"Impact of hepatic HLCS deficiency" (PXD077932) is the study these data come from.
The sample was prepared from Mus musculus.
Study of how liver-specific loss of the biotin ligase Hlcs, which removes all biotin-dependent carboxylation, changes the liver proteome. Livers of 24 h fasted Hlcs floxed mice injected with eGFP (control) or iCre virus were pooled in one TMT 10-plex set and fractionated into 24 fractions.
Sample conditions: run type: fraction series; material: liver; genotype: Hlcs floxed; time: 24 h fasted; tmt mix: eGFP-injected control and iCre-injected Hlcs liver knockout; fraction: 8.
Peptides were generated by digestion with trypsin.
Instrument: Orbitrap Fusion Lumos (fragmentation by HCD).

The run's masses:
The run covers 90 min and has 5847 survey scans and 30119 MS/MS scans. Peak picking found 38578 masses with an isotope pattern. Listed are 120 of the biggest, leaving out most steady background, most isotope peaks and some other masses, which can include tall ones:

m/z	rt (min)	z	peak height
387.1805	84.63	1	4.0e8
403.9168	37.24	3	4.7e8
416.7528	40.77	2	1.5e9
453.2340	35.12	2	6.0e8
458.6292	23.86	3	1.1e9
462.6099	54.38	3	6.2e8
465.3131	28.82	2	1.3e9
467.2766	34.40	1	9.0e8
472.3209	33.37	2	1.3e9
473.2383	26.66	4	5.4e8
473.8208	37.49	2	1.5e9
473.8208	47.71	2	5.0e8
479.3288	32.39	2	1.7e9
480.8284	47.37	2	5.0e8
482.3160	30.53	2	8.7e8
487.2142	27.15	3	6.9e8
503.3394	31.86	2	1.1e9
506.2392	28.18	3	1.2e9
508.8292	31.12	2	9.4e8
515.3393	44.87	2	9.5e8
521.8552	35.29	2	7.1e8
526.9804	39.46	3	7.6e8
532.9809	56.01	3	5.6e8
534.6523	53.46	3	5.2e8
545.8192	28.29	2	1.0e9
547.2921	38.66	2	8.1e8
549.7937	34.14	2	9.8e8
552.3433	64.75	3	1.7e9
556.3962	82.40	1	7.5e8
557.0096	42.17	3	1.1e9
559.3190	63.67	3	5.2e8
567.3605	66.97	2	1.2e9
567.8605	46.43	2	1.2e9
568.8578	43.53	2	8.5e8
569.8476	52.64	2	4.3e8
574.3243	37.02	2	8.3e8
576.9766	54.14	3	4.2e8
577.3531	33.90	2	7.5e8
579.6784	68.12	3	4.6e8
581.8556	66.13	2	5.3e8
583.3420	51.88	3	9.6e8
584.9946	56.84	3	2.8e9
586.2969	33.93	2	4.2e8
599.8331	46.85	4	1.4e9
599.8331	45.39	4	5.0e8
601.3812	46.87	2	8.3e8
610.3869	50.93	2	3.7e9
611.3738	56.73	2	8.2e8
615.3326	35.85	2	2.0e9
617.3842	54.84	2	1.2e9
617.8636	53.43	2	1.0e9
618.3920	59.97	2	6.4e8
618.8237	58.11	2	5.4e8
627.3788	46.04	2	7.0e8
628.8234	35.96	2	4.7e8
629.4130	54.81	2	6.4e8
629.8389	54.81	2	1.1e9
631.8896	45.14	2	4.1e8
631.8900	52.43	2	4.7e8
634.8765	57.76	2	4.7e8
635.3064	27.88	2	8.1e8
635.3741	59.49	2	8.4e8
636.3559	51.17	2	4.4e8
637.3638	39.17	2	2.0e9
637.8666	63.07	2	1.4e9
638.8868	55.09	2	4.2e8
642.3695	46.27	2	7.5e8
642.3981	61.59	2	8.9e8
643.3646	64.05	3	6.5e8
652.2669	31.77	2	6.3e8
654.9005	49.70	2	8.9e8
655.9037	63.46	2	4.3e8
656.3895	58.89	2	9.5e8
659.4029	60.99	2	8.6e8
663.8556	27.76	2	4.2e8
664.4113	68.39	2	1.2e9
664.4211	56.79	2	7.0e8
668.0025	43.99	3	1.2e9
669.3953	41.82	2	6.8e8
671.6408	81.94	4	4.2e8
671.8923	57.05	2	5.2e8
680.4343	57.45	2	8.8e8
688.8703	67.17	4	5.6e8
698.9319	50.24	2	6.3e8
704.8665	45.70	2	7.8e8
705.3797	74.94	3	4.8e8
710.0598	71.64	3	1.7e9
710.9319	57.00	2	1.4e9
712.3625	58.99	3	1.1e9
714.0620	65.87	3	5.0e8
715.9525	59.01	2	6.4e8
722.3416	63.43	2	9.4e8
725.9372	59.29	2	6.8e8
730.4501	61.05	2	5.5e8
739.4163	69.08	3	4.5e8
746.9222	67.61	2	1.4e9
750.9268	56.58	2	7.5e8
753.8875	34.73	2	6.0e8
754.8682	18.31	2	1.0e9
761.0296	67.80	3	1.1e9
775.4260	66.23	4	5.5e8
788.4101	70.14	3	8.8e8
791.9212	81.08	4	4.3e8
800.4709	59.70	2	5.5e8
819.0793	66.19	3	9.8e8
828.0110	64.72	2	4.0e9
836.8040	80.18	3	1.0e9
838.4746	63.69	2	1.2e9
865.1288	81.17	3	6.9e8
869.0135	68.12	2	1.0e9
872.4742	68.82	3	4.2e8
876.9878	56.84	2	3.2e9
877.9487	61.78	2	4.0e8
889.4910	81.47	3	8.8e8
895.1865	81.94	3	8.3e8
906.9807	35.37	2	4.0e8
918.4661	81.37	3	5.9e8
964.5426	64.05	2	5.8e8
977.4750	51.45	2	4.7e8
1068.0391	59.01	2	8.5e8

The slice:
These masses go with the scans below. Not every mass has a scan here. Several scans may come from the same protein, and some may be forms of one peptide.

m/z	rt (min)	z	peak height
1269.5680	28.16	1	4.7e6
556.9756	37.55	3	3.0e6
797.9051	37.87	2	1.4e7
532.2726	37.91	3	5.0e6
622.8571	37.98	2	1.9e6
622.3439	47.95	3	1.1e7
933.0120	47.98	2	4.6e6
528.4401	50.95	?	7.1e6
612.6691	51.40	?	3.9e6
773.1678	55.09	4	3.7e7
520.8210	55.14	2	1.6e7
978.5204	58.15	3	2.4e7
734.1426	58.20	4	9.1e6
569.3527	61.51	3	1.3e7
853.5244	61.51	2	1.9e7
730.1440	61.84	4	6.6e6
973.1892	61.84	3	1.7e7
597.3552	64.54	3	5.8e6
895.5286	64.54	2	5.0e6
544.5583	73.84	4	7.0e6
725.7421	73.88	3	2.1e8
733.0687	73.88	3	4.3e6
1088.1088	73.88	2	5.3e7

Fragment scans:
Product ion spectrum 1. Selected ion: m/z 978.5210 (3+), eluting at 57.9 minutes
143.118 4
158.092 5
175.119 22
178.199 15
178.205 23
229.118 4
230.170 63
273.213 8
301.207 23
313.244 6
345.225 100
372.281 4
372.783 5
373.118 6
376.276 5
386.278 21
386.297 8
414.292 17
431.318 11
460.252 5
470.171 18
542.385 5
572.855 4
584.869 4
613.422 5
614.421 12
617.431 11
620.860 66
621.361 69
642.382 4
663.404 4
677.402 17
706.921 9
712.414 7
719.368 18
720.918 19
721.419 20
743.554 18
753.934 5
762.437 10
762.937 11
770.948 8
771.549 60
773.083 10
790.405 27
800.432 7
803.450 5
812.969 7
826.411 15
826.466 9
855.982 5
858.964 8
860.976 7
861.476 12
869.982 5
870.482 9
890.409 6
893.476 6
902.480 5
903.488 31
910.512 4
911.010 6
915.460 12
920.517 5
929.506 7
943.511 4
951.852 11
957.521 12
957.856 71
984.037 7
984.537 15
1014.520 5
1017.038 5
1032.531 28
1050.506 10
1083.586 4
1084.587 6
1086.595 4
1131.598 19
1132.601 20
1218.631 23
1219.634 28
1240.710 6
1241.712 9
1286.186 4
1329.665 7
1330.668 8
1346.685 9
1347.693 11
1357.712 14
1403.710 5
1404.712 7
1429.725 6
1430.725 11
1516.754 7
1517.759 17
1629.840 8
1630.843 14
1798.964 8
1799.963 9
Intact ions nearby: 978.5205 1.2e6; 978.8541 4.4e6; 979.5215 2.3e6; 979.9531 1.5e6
Possible peptides:
  [TMT6plex]-ALK[TMT6plex]PPC[Carbamidomethyl]DLSM[Oxidation]QSVEIAGTTDGIR, probability 99%
Fragment annotation:
mz,ion
345.225,y3
621.361,b7 2+ isotope
620.860,b7 2+
230.170,whole tag
771.549,b3
903.488,y9
1219.634,y12 isotope
1032.531,y10
790.405,y8
301.207,b1
1218.631,y12
175.119,y1
386.278,b3 2+
721.419,b9 2+ isotope
1132.601,y11 isotope
1131.598,y11
720.918,b9 2+
719.368,y7
743.554,a3
470.171,internal PPC[Carbamidomethyl]D
677.402,b8 2+
414.292,b2
1630.843,y16-CH4SO isotope
1430.725,y14-CH4SO isotope
1347.693,y13 isotope
1346.685,y13
1241.712,b7 isotope
1629.840,y16-CH4SO
273.213,a1
386.297,a2
1330.668,y13-NH3 isotope
1516.754,y15-CH4SO
1329.665,y13-NH3
1429.725,y14-CH4SO
1240.710,b7
893.476,b12-NH3 2+
373.118,internal PC[Carbamidomethyl]D
1014.520,y10-H2O
460.252,y4
158.092,y1-NH3
229.118,internal DL

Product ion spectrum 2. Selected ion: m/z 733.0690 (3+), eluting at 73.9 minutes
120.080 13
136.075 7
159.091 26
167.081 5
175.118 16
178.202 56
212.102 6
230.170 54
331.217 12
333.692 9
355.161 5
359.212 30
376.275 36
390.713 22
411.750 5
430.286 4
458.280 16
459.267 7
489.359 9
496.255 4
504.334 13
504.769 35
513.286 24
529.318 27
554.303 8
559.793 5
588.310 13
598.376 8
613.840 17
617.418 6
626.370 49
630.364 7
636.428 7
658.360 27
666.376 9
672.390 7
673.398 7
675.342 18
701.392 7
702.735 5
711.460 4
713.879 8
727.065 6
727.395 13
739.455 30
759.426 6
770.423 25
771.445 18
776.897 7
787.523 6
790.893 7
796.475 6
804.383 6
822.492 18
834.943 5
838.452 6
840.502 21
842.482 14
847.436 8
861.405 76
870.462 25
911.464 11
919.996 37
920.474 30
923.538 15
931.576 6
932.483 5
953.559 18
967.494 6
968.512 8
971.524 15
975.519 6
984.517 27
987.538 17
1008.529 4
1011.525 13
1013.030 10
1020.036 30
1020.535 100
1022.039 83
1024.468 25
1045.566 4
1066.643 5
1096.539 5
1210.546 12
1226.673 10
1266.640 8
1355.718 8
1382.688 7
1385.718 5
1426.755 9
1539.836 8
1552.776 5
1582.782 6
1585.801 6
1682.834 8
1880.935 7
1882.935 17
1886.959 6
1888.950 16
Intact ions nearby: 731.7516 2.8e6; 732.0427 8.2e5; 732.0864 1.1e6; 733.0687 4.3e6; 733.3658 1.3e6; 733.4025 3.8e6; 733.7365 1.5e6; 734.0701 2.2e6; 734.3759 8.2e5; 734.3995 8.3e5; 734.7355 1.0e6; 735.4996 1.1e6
Possible peptides: no reliable match

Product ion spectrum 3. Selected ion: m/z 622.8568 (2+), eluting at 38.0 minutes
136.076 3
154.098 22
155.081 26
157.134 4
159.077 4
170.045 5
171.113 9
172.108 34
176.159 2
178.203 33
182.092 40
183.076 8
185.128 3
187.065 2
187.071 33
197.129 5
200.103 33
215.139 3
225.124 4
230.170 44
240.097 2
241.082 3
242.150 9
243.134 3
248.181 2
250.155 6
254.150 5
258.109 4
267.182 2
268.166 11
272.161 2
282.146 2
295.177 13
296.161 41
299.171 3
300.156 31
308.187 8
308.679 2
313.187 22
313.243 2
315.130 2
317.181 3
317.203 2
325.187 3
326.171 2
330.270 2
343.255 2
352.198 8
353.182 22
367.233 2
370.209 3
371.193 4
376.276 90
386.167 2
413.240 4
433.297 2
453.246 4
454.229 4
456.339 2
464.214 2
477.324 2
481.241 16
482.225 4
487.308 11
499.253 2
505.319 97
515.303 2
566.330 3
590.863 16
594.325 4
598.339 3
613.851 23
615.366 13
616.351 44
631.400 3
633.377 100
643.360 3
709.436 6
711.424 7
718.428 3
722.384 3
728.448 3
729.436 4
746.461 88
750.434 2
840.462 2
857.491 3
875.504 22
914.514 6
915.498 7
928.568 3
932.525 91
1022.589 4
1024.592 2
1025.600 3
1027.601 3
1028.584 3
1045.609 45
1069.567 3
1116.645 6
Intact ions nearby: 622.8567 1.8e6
Possible peptides:
  QALGELQEK[TMT6plex], probability 99%
Fragment annotation:
mz,ion
633.377,y3
505.319,y2
932.525,y6
376.276,y1
746.461,y4
1045.609,y7
616.351,y3-NH3
230.170,whole tag
296.161,b3-NH3
182.092,b2-H2O
172.108,a2
200.103,b2
187.071,internal GE
300.156,internal LGE
613.851,p-H2O 2+
875.504,y5
313.187,b3
353.182,b4-NH3
481.241,b5-H2O
295.177,b3-H2O
615.366,y3-H2O
487.308,y2-H2O
242.150,internal LQ
171.113,internal LG
352.198,b4-H2O
183.076,b2-NH3
915.498,y6-NH3
1116.645,y8
914.514,y6-H2O
482.225,b5-NH3
371.193,internal ELQ
594.325,b6-H2O
225.124,internal EL-H2O
258.109,internal QE
729.436,y4-NH3
159.077,internal GE-CO
413.240,internal LGEL
157.134,internal AL-CO
857.491,y5-H2O
722.384,b7-H2O
215.139,internal EL-CO
370.209,b4
1027.601,y7-H2O
1028.584,y7-NH3
728.448,y4-H2O
185.128,internal AL
243.134,internal EL
499.253,b5
240.097,internal QE-H2O
282.146,internal LGE-H2O

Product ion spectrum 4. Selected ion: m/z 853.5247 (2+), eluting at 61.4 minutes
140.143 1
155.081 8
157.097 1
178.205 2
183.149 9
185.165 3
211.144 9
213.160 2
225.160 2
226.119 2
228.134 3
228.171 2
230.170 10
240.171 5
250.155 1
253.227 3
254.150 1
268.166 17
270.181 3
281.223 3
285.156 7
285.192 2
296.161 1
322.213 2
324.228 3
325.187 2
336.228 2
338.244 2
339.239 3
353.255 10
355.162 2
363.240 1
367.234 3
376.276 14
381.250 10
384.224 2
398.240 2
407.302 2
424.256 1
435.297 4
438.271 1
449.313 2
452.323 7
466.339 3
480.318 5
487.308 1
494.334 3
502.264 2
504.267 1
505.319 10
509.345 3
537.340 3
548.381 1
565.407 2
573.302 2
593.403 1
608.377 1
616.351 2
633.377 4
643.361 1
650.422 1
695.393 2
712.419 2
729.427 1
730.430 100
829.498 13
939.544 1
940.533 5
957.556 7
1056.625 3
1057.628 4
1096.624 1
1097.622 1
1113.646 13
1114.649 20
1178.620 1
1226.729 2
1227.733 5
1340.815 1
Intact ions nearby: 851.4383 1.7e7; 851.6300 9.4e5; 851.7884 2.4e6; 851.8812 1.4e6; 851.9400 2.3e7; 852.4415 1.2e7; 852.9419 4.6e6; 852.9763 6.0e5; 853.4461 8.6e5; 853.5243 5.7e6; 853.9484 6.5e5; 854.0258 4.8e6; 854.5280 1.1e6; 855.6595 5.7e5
Possible peptides:
  VLGPLIGVQVPQEK[TMT6plex], probability 99%
Fragment annotation:
mz,ion
730.430,y4
268.166,internal LGP
376.276,y1
1113.646,y8
829.498,y5
230.170,whole tag
505.319,y2
381.250,internal LGPL
211.144,internal PL
183.149,internal PL-CO
155.081,internal GP
957.556,y6
452.323,a5
285.156,internal GVQ
480.318,b5
940.533,y6-NH3
633.377,y3
367.234,b4
324.228,internal PLI
270.181,b3
185.165,a2
1056.625,y7
339.239,a4
228.134,internal VQ
355.162,internal PQE
384.224,internal GVQV
565.407,a6
1226.729,y9
213.160,b2
398.240,internal IGVQ
616.351,y3-NH3
712.419,y4-H2O
325.187,internal QVP
226.119,internal PQ
1097.622,y8-NH3 isotope
1096.624,y8-NH3
608.377,internal PLIGVQ
157.097,internal GV
593.403,b6
650.422,b7
424.256,internal VQVP
939.544,y6-H2O
487.308,y2-H2O

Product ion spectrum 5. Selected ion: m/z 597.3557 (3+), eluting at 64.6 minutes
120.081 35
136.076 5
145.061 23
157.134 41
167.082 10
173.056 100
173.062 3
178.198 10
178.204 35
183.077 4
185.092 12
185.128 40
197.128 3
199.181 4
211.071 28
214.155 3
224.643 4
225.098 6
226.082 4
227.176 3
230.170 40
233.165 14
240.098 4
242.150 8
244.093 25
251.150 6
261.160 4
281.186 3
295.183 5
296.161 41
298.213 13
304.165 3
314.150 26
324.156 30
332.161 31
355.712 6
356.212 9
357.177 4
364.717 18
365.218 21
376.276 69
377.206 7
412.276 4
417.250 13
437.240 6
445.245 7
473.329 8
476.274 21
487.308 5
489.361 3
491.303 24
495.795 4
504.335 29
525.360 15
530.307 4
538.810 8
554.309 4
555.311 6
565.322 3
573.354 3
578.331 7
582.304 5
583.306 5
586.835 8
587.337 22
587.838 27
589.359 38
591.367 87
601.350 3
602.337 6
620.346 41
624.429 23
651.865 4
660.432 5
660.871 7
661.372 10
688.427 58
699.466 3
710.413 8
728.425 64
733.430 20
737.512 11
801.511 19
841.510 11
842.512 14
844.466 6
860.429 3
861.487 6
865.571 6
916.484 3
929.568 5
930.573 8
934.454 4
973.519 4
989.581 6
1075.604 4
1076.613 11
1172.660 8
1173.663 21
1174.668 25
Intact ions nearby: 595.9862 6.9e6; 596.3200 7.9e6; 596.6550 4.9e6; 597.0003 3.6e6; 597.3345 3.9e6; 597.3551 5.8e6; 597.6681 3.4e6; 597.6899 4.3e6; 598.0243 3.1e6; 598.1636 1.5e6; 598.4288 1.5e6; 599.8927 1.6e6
Possible peptides:
  [TMT6plex]-M[Oxidation]VLVLQQLEDK[TMT6plex], probability 99%
Fragment annotation:
mz,ion
376.276,y1
688.427,b4
620.346,y3
230.170,whole tag
589.359,b3
491.303,y2
624.429,b4-CH4SO
476.274,b2
733.430,y4
801.511,b5
525.360,b3-CH4SO
737.512,b5-CH4SO
377.206,b1
844.466,y5-NH3
602.337,y3-H2O
865.571,b6-CH4SO
861.487,y5
660.432,a4
929.568,b6
412.276,b2-CH4SO
601.350,y8 2+

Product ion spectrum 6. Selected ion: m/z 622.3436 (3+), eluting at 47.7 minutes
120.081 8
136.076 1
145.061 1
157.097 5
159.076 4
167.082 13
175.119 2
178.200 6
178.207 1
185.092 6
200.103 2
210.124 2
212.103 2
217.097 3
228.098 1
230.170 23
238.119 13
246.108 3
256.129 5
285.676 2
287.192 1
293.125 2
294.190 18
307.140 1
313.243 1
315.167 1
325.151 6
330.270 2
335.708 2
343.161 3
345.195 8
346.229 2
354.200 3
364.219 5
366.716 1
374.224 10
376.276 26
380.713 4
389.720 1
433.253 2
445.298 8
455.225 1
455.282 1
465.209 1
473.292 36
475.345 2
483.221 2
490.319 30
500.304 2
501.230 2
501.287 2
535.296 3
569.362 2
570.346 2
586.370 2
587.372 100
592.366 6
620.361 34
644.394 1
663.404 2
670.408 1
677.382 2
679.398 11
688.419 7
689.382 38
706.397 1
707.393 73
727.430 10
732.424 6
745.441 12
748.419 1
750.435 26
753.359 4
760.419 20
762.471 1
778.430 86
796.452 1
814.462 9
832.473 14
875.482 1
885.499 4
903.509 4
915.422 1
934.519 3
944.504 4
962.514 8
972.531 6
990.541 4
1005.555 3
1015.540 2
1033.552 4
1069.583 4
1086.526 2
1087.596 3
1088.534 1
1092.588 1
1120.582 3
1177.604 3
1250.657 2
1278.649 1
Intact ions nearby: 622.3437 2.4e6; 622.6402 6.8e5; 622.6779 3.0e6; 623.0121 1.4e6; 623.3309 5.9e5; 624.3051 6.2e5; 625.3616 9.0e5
Possible peptides:
  [TMT6plex]-GSVFSAPSASGTPNK[TMT6plex], probability 99%
Fragment annotation:
mz,ion
587.372,y3
778.430,b6
707.393,b5
689.382,b5-H2O
473.292,b3
620.361,b4
490.319,y2
376.276,y1
750.435,a6
230.170,whole tag
760.419,b6-H2O
294.190,y3 2+
832.473,y6
238.119,internal SAP-H2O
167.082,internal PS-H2O
745.441,y5
679.398,a5
727.430,y5-H2O
374.224,b2
814.462,y6-H2O
962.514,b8
445.298,a3
120.081,F immonium
688.419,y4
592.366,a4
972.531,y8-H2O
185.092,internal PS
364.219,y5-H2O 2+
256.129,internal SAP
157.097,internal PS-CO
944.504,b8-H2O
1033.552,b9
885.499,y7-H2O
903.509,y7
990.541,y8
159.076,internal SA
1069.583,y9-H2O
343.161,internal SAPS
934.519,a8
1005.555,a9
1087.596,y9
535.296,y9-H2O 2+
1177.604,b11
246.108,internal SAS
1120.582,b10
285.676,y3-NH3 2+
335.708,y4-H2O 2+
570.346,y3-NH3
1250.657,a12
212.103,internal PN
346.229,a2
501.230,internal PSASGT
569.362,y3-H2O
1015.540,b9-H2O
287.192,b1
670.408,y4-H2O
228.098,internal SAS-H2O
1278.649,b12
875.482,b7
145.061,internal SG
455.282,b3-H2O
1092.588,a10

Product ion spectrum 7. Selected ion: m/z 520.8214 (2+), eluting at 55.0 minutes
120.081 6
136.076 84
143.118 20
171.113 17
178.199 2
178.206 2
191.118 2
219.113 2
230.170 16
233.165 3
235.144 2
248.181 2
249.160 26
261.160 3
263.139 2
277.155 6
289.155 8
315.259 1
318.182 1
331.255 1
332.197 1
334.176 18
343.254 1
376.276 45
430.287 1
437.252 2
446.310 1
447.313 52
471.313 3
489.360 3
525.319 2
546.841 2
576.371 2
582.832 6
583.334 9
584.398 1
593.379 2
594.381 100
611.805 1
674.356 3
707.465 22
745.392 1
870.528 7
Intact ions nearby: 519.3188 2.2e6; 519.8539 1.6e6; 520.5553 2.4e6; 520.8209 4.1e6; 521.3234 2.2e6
Possible peptides:
  AVYIFAK[TMT6plex], probability 98%
Fragment annotation:
mz,ion
594.381,y3
136.076,Y immonium
447.313,y2
376.276,y1
249.160,internal YI-CO
707.465,y4
143.118,a2
334.176,b3
171.113,b2
230.170,whole tag
870.528,y5
120.081,F immonium
277.155,internal YI
233.165,internal IF-CO
261.160,internal IF
235.144,internal VY-CO
219.113,internal FA
263.139,internal VY
576.371,y3-H2O
191.118,internal FA-CO
430.287,y2-NH3
332.197,internal IFA

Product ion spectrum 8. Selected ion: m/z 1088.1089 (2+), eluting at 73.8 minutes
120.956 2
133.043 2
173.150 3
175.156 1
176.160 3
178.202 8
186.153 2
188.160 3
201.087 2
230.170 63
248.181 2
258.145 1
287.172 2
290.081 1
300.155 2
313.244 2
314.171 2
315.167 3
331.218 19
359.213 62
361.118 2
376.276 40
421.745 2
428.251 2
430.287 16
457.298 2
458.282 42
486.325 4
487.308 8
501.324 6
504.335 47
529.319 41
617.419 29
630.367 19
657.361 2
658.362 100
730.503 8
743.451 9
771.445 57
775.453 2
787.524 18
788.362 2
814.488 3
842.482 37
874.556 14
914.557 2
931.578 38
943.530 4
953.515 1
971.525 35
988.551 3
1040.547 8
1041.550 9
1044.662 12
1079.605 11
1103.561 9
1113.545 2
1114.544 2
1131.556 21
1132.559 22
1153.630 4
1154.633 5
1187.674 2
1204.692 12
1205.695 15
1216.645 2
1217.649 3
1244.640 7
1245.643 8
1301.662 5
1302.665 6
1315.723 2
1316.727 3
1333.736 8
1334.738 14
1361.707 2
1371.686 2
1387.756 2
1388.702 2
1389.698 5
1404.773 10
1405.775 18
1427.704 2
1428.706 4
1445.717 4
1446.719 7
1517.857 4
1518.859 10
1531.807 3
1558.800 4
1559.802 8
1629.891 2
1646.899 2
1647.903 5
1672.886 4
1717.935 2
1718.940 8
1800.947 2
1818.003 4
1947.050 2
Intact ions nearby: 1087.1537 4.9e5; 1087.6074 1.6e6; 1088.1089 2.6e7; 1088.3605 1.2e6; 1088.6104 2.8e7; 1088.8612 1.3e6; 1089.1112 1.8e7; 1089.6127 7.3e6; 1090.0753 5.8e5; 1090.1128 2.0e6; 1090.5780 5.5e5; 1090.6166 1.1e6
Possible peptides:
  [TMT6plex]-EVAELAEC[Carbamidomethyl]IGSGLIQK[TMT6plex], probability 99%
Fragment annotation:
mz,ion
658.362,b4
230.170,whole tag
359.213,b1
771.445,b5
504.335,y2
458.282,b2
529.319,b3
376.276,y1
931.578,y7
842.482,b6
971.525,b7
617.419,y3
1132.559,b8 isotope
1131.556,b8
331.218,a1
630.367,a4
787.524,y5
430.287,a2
1205.695,y9 isotope
874.556,y6
1334.738,y10 isotope
1044.662,y8
1204.692,y9
1079.605,p-NH3 2+
1404.773,y11
743.451,a5
1103.561,a8
1245.643,b9 isotope
487.308,y2-NH3
1333.736,y10
730.503,y4
1244.640,b9
1302.665,b10 isotope
501.324,a3
1301.662,b10
943.530,a7
486.325,y2-H2O
1517.857,y12
1445.717,b12
1558.800,b13
315.167,internal IGSG
1316.727,y10-H2O isotope
814.488,a6
1217.649,a9 isotope
1427.704,b12-H2O
1388.702,b11
361.118,internal AEC[Carbamidomethyl]
1717.935,y14
314.171,internal AEL
201.087,internal AE
1216.645,a9
1315.723,y10-H2O
1187.674,y9-NH3
1114.544,b8-H2O isotope
914.557,y7-NH3
133.043,C(cam) immonium
300.155,internal VAE
1387.756,y11-NH3
1646.899,y13
1113.545,b8-H2O
258.145,internal IGS
290.081,internal EC[Carbamidomethyl]
953.515,b7-H2O

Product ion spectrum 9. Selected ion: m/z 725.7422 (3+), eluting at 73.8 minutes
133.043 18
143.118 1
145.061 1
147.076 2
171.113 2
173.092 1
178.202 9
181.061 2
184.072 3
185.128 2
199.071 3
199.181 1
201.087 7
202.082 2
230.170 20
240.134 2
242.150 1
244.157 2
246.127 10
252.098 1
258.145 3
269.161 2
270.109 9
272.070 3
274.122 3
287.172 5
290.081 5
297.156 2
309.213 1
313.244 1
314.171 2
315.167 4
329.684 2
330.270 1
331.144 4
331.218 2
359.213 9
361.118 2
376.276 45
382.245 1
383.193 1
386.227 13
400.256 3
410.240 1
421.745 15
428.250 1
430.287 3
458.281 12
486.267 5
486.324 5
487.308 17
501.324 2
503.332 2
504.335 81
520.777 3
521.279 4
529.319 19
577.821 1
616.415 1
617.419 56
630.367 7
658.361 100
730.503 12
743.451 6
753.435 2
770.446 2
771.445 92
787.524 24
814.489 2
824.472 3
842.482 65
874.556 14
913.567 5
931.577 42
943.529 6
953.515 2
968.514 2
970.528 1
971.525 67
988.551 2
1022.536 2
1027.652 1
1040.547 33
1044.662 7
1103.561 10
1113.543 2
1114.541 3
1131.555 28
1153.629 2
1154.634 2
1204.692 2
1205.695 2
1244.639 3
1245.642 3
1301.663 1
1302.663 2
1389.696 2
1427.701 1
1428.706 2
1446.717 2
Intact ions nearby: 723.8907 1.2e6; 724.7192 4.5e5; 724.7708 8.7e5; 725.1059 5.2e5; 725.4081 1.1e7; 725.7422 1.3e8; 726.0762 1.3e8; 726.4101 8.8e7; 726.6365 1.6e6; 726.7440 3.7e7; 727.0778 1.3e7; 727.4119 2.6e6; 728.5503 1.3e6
The same neutral mass as scan 8, in a different charge state and at about the same time. Recurring here: scan 8's y2, y3, y4, y5, y6, y7, y8 and y9.
Possible peptides:
  [TMT6plex]-EVAELAEC[Carbamidomethyl]IGSGLIQK[TMT6plex], probability 99%
Fragment annotation:
mz,ion
658.361,b4
771.445,b5
504.335,y2
971.525,b7
842.482,b6
617.419,y3
376.276,y1
931.577,y7
1131.555,b8
787.524,y5
230.170,whole tag
529.319,b3
133.043,C(cam) immonium
487.308,y2-NH3
874.556,y6
730.503,y4
458.281,b2
1103.561,a8
246.127,internal C[Carbamidomethyl]I-CO
359.213,b1
630.367,a4
201.087,internal AE
1044.662,y8
743.451,a5
943.529,a7
486.324,y2-H2O
913.567,y7-H2O
290.081,internal EC[Carbamidomethyl]
315.167,internal IGSG
331.144,internal C[Carbamidomethyl]IG
1245.642,b9 isotope
184.072,internal GSG-H2O
258.145,internal IGS
274.122,internal C[Carbamidomethyl]I
430.287,a2
824.472,b6-H2O
1114.541,b8-H2O isotope
1244.639,b9
272.070,internal EC[Carbamidomethyl]-H2O
1113.543,b8-H2O
1205.695,y9 isotope
814.489,a6
361.118,internal AEC[Carbamidomethyl]
953.515,b7-H2O
753.435,b5-H2O
314.171,internal AEL
331.218,a1
1302.663,b10 isotope
1204.692,y9
501.324,a3
244.157,y2-NH3 2+
240.134,internal IGS-H2O
185.128,internal LA
171.113,internal VA
202.082,internal GSG
145.061,internal GS
143.118,internal VA-CO
1301.663,b10
242.150,internal IQ
309.213,y3 2+
1427.701,b12-H2O
173.092,internal AE-CO

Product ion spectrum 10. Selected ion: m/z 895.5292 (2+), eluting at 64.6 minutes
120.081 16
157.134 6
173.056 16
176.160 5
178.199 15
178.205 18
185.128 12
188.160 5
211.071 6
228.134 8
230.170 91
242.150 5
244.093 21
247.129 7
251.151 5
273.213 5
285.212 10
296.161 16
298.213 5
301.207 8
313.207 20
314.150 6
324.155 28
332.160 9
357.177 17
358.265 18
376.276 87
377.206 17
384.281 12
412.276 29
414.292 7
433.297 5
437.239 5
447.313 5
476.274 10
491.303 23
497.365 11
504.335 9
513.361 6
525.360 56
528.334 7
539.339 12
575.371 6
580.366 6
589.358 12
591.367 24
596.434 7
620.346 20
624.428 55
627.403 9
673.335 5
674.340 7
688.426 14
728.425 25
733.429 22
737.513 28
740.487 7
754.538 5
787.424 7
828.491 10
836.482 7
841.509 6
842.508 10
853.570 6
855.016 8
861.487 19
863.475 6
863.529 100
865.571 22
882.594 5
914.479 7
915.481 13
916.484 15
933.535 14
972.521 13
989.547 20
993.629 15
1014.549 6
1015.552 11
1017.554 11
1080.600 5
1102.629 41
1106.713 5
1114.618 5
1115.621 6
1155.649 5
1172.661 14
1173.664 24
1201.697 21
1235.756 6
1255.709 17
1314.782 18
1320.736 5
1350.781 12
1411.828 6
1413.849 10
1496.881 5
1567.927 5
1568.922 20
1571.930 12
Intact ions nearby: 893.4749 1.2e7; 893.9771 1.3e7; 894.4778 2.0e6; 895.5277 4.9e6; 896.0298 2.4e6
The same neutral mass as scan 5, at another charge and at about the same time. Shared peaks include that scan's b2, b3, b4, y1, y2, y3, y4 and y5.
Possible peptides:
  [TMT6plex]-M[Oxidation]VLVLQQLEDK[TMT6plex], probability 99%
Fragment annotation:
mz,ion
863.529,p-CH4SO 2+
230.170,whole tag
376.276,y1
525.360,b3-CH4SO
624.428,b4-CH4SO
1102.629,y7
412.276,b2-CH4SO
737.513,b5-CH4SO
491.303,y2
865.571,b6-CH4SO
733.429,y4
1201.697,y8
989.547,y6
620.346,y3
861.487,y5
1314.782,y9
358.265,y1-H2O
377.206,b1
993.629,b7-CH4SO
688.426,b4
972.521,y6-NH3
1350.781,b10-CH4SO
589.358,b3
476.274,b2
1413.849,y10
1235.756,b9-CH4SO
1106.713,b8-CH4SO

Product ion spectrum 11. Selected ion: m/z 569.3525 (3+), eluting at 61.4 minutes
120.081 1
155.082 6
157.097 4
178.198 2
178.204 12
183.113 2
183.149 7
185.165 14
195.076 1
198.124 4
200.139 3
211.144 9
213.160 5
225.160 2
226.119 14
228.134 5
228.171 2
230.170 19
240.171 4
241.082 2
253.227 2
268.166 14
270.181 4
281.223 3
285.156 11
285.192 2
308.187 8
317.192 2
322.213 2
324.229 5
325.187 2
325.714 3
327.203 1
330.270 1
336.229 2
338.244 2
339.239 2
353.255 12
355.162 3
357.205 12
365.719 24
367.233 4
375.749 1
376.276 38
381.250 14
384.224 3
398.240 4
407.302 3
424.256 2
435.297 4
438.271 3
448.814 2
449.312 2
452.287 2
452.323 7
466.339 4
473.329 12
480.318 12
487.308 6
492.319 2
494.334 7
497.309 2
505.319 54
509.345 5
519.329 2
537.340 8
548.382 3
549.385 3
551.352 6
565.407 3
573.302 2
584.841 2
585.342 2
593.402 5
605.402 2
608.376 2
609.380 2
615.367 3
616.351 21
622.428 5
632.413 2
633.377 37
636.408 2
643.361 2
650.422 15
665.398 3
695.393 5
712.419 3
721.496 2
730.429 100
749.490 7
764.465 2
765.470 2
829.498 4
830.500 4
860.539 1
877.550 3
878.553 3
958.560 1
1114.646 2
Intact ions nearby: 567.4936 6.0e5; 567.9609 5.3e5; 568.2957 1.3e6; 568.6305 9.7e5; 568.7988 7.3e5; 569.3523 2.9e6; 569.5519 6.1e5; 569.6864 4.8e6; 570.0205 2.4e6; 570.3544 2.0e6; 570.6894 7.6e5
The same neutral mass as scan 4, at another charge and at about the same time. The peaks in common include scan 4's b5, b6, b7, y1, y2, y3, y4 and y5.
Possible peptides:
  VLGPLIGVQVPQEK[TMT6plex], probability 99%
Fragment annotation:
mz,ion
730.429,y4
505.319,y2
376.276,y1
633.377,y3
365.719,y4 2+
616.351,y3-NH3
230.170,whole tag
650.422,b7
268.166,internal LGP
226.119,internal PQ
185.165,a2
381.250,internal LGPL
480.318,b5
357.205,y4-NH3 2+
285.156,internal GVQ
211.144,internal PL
308.187,y3-H2O 2+
749.490,b8
452.323,a5
183.149,internal PL-CO
487.308,y2-H2O
155.082,internal GP
593.402,b6
213.160,b2
622.428,a7
228.134,internal VQ
324.229,internal PLI
198.124,internal PQ-CO
157.097,internal GV
367.233,b4
830.500,y5 isotope
398.240,internal IGVQ
270.181,b3
829.498,y5
384.224,internal GVQV
355.162,internal PQE
565.407,a6
615.367,y3-H2O
200.139,internal VQ-CO
877.550,b9
712.419,y4-H2O
608.376,internal PLIGVQ
632.413,b7-H2O
424.256,internal VQVP
325.187,internal QVP
317.192,y3 2+
339.239,a4
721.496,a8
327.203,internal VQV

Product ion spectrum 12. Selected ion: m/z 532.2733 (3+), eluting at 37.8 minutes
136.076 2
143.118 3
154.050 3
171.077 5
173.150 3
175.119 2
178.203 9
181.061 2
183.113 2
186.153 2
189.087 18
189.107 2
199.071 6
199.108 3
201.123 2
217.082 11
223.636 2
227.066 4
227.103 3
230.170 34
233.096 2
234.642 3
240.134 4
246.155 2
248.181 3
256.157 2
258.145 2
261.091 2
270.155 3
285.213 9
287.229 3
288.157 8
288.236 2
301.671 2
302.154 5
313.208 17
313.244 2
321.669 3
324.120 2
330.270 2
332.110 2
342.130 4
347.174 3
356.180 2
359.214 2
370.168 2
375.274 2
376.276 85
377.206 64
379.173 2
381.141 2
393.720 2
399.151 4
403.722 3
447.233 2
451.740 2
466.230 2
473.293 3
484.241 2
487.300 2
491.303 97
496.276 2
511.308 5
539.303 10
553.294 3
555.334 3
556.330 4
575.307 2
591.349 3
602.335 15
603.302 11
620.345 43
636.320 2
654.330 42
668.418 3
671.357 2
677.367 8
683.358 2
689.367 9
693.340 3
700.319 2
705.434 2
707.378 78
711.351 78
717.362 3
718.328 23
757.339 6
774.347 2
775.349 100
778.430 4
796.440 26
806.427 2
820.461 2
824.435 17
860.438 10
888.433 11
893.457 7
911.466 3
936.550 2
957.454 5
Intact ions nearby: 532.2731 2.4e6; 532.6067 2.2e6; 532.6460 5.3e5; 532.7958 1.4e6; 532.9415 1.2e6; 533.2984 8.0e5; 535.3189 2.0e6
Possible peptides:
  [TMT6plex]-M[Oxidation]PEDGLSEDK[TMT6plex], probability 99%
Fragment annotation:
mz,ion
775.349,b5
491.303,y2
376.276,y1
707.378,y4
711.351,b5-CH4SO
377.206,b1
620.345,y3
654.330,b4-CH4SO
230.170,whole tag
718.328,b4
189.087,internal SE-CO
824.435,b6-CH4SO
602.335,y3-H2O
603.302,b3
888.433,b6
217.082,internal SE
539.303,b3-CH4SO
860.438,a6
689.367,y4-H2O
757.339,b5-H2O
199.071,internal SE-H2O
957.454,b7-H2O
342.130,internal PED
240.134,internal GLS-H2O
399.151,internal PEDG
227.103,internal PE
473.293,y2-H2O
911.466,b7-CH4SO
199.108,internal PE-CO
246.155,y2 2+
201.123,internal LS
700.319,b4-H2O
258.145,internal GLS
183.113,internal LS-H2O
820.461,y5
575.307,a3
324.120,internal PED-H2O
301.671,y3-H2O 2+
332.110,internal SED

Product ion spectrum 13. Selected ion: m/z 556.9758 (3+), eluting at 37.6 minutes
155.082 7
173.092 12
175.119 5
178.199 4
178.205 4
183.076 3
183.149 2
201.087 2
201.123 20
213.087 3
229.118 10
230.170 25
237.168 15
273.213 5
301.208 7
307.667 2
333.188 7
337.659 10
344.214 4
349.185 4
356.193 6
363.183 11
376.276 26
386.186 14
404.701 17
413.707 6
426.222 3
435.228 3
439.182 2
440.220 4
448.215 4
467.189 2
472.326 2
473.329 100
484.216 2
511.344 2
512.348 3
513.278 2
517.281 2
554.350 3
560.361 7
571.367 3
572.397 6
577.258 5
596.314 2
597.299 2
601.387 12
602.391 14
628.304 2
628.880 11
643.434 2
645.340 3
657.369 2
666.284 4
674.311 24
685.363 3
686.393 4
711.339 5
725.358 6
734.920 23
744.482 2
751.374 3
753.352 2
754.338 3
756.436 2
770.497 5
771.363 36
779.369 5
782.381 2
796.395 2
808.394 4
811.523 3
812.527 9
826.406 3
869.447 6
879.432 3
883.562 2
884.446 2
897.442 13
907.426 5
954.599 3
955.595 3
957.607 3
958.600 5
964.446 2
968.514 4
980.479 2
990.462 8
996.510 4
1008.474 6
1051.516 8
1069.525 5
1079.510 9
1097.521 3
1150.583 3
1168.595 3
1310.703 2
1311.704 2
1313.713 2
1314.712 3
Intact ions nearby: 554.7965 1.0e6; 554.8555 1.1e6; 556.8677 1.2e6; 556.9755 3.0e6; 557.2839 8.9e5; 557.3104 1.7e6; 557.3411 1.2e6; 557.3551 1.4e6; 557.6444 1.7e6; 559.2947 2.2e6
Possible peptides:
  EAPDDRLQTAVPK[TMT6plex], probability 99%
Fragment annotation:
mz,ion
473.329,y2
376.276,y1
230.170,whole tag
734.920,y11 2+
237.168,y2 2+
173.092,a2
628.880,y9 2+
1079.510,b10-H2O
572.397,y3
725.358,internal PDDRLQ
1008.474,b9-H2O
907.426,b8-H2O
779.369,b7-H2O
1069.525,a10
686.393,y10 2+
666.284,b6-H2O
183.076,b2-H2O
1097.521,b10
571.367,y8 2+
201.087,b2
744.482,y5
643.434,y4
484.216,internal PDDR
513.278,internal DRLQ
597.299,internal PDDRL

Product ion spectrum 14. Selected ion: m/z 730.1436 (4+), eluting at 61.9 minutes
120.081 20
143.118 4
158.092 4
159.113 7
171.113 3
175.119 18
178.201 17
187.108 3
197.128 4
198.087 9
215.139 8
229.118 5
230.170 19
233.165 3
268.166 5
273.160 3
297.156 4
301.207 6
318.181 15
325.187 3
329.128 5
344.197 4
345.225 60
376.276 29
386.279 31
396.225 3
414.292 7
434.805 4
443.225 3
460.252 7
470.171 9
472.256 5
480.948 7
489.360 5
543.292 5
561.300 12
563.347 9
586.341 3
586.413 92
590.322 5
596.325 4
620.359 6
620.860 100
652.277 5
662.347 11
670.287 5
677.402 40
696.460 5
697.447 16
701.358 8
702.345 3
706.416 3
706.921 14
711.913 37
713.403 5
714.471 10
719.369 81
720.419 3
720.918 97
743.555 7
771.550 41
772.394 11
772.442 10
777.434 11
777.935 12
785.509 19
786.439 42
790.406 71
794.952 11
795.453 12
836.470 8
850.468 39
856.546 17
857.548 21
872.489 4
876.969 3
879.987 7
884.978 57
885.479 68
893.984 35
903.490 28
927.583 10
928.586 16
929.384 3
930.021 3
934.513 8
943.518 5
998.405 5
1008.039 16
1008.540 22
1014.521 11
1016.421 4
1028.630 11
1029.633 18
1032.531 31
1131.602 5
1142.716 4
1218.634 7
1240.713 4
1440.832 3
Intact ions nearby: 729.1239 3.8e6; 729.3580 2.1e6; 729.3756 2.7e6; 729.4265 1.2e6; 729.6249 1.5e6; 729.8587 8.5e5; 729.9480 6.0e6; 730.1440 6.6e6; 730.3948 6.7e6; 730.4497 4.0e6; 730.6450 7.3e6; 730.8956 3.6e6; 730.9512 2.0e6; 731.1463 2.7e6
Compared with scan 1, this peptide measures about 16.00 Da lighter. Recurring here: scan 1's y3, y4, y7, y8, y9, y10, y11 and y12.
Possible peptides:
  [TMT6plex]-ALK[TMT6plex]PPC[Carbamidomethyl]DLSMQSVEIAGTTDGIR, probability 99%
Fragment annotation:
mz,ion
620.860,b7 2+
720.918,b9 2+
719.369,y7
790.406,y8
885.479,y9-H2O
345.225,y3
884.978,b12-H2O 2+
786.439,b10 2+
771.550,b3
677.402,b8 2+
850.468,b11 2+
711.913,b9-H2O 2+
893.984,b12 2+
1032.531,y10
386.279,b3 2+
903.490,y9
1008.540,b14 2+ isotope
230.170,whole tag
175.119,y1
1008.039,b14 2+
561.300,y5
777.935,b10-H2O 2+ isotope
1014.521,y10-H2O
777.434,b10-H2O 2+
772.394,y8-H2O
662.347,y6
563.347,b6 2+
470.171,internal PPC[Carbamidomethyl]D
934.513,b13-H2O 2+
701.358,y7-H2O
460.252,y4
159.113,internal SV-CO
1218.634,y12
743.555,a3
414.292,b2
301.207,b1
943.518,b13 2+
1131.602,y11
670.287,internal PPC[Carbamidomethyl]DLS
543.292,y5-H2O
229.118,internal DL
434.805,b4 2+
1240.713,b7
143.118,internal GI-CO
158.092,y1-NH3
187.108,internal SV
702.345,y7-NH3
443.225,y4-NH3
1440.832,b9
171.113,internal GI

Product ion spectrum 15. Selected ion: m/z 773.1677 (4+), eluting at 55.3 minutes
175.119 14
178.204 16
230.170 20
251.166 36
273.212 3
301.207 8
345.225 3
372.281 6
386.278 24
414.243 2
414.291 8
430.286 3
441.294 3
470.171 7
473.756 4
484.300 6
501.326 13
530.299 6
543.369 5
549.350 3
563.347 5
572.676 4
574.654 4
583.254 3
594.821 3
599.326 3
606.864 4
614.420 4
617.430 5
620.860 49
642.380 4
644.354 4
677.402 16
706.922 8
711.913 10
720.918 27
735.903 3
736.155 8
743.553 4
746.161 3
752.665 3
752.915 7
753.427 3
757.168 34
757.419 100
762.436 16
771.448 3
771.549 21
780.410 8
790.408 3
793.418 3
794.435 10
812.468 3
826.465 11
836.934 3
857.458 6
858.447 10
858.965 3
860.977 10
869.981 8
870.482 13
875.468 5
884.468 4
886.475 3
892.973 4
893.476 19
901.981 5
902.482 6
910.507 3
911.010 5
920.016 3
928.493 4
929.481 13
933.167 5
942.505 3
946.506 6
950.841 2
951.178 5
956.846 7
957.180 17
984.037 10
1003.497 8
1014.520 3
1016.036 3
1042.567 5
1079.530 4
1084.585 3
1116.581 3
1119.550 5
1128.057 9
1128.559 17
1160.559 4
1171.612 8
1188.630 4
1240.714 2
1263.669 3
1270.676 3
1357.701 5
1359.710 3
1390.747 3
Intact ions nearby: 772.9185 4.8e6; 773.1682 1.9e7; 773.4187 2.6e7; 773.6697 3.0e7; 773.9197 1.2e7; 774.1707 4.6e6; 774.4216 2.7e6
Compared with scan 1, this peptide measures about 156.10 Da heavier. The peaks in common include that scan's b2, b3, b3 2+, b7, b7 2+, b8 2+, b9 2+ and y1. Shifted by that mass: scan 1's y3 to 501.326 (y4 here), y7 to 875.468 (y8 here), y8 to 946.506 (y9 here), y10 to 1188.630 (y11 here).
Possible peptides:
  [TMT6plex]-ALK[TMT6plex]PPC[Carbamidomethyl]DLSM[Oxidation]QSVEIAGTTDGIRR, probability 99%
Fragment annotation:
mz,ion
757.419,p-CH4SO 4+ isotope
620.860,b7 2+
251.166,y4 2+
757.168,p-CH4SO 4+
720.918,b9 2+
386.278,b3 2+
771.549,b3
230.170,whole tag
893.476,b12-NH3 2+
677.402,b8 2+
175.119,y1
501.326,y4
929.481,y9-NH3
858.447,y8-NH3
711.913,b9-H2O 2+
794.435,b10 2+
414.291,b2
1171.612,y11-NH3
301.207,b1
470.171,internal PPC[Carbamidomethyl]D
902.482,b12 2+ isotope
857.458,y8-H2O
530.299,y10 2+
946.506,y9
484.300,y4-NH3
563.347,b6 2+
1042.567,y10-NH3
875.468,y8
1357.701,y13-NH3
901.981,b12 2+
928.493,y9-H2O
892.973,b12-H2O 2+
1188.630,y11
743.553,a3
473.756,y9 2+
644.354,y12 2+
273.212,a1
1016.036,b14 2+
1270.676,y12-NH3
599.326,y5-NH3
583.254,internal PPC[Carbamidomethyl]DL
942.505,b13-H2O 2+
594.821,y11 2+
1240.714,b7

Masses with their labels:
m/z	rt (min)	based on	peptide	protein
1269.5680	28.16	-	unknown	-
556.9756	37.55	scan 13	EAPDDRLQTAVPK[TMT6plex]	Cald1
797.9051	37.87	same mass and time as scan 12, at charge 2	[TMT6plex]-M[Oxidation]PEDGLSEDK[TMT6plex]	Cald1
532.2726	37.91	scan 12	[TMT6plex]-M[Oxidation]PEDGLSEDK[TMT6plex]	Cald1
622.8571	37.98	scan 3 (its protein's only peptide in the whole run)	QALGELQEK[TMT6plex]	Flad1 (rests on one peptide)
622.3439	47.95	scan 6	[TMT6plex]-GSVFSAPSASGTPNK[TMT6plex]	Cald1
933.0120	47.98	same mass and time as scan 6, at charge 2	[TMT6plex]-GSVFSAPSASGTPNK[TMT6plex]	Cald1
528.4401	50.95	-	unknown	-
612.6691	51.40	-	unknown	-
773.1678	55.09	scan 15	[TMT6plex]-ALK[TMT6plex]PPC[Carbamidomethyl]DLSM[Oxidation]QSVEIAGTTDGIRR	Acsl1
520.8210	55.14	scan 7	AVYIFAK[TMT6plex]	Gstt2 (or a close relative)
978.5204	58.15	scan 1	[TMT6plex]-ALK[TMT6plex]PPC[Carbamidomethyl]DLSM[Oxidation]QSVEIAGTTDGIR	Acsl1
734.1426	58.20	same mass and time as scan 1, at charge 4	[TMT6plex]-ALK[TMT6plex]PPC[Carbamidomethyl]DLSM[Oxidation]QSVEIAGTTDGIR	Acsl1
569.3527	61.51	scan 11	VLGPLIGVQVPQEK[TMT6plex]	Gstt2
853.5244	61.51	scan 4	VLGPLIGVQVPQEK[TMT6plex]	Gstt2
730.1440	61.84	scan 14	[TMT6plex]-ALK[TMT6plex]PPC[Carbamidomethyl]DLSMQSVEIAGTTDGIR	Acsl1
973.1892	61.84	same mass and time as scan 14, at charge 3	[TMT6plex]-ALK[TMT6plex]PPC[Carbamidomethyl]DLSMQSVEIAGTTDGIR	Acsl1
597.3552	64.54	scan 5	[TMT6plex]-M[Oxidation]VLVLQQLEDK[TMT6plex]	Gstt2
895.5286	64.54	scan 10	[TMT6plex]-M[Oxidation]VLVLQQLEDK[TMT6plex]	Gstt2
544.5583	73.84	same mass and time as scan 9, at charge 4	[TMT6plex]-EVAELAEC[Carbamidomethyl]IGSGLIQK[TMT6plex]	Acsl1
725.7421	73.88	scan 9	[TMT6plex]-EVAELAEC[Carbamidomethyl]IGSGLIQK[TMT6plex]	Acsl1
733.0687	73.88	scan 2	unknown	-
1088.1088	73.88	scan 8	[TMT6plex]-EVAELAEC[Carbamidomethyl]IGSGLIQK[TMT6plex]	Acsl1

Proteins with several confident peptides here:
- Scans 1, 8, 9, 14 and 15: 3 peptides of Long-chain-fatty-acid--CoA ligase 1 (Acsl1, P41216). These scans cover residues 50-73 and 126-141 of its 699 residues.
- Scans 4, 5, 7, 10 and 11: 3 peptides of Glutathione S-transferase theta-2 (Gstt2, Q61133). These scans cover residues 16-22, 118-131 and 139-149 of its 244 residues. 1 of the peptides could also come from a close relative.
- Scans 6, 12 and 13: 3 peptides of Caldesmon 1 (Cald1, E9QA15). These scans cover residues 399-411, 598-607 and 694-708 of its 768 residues.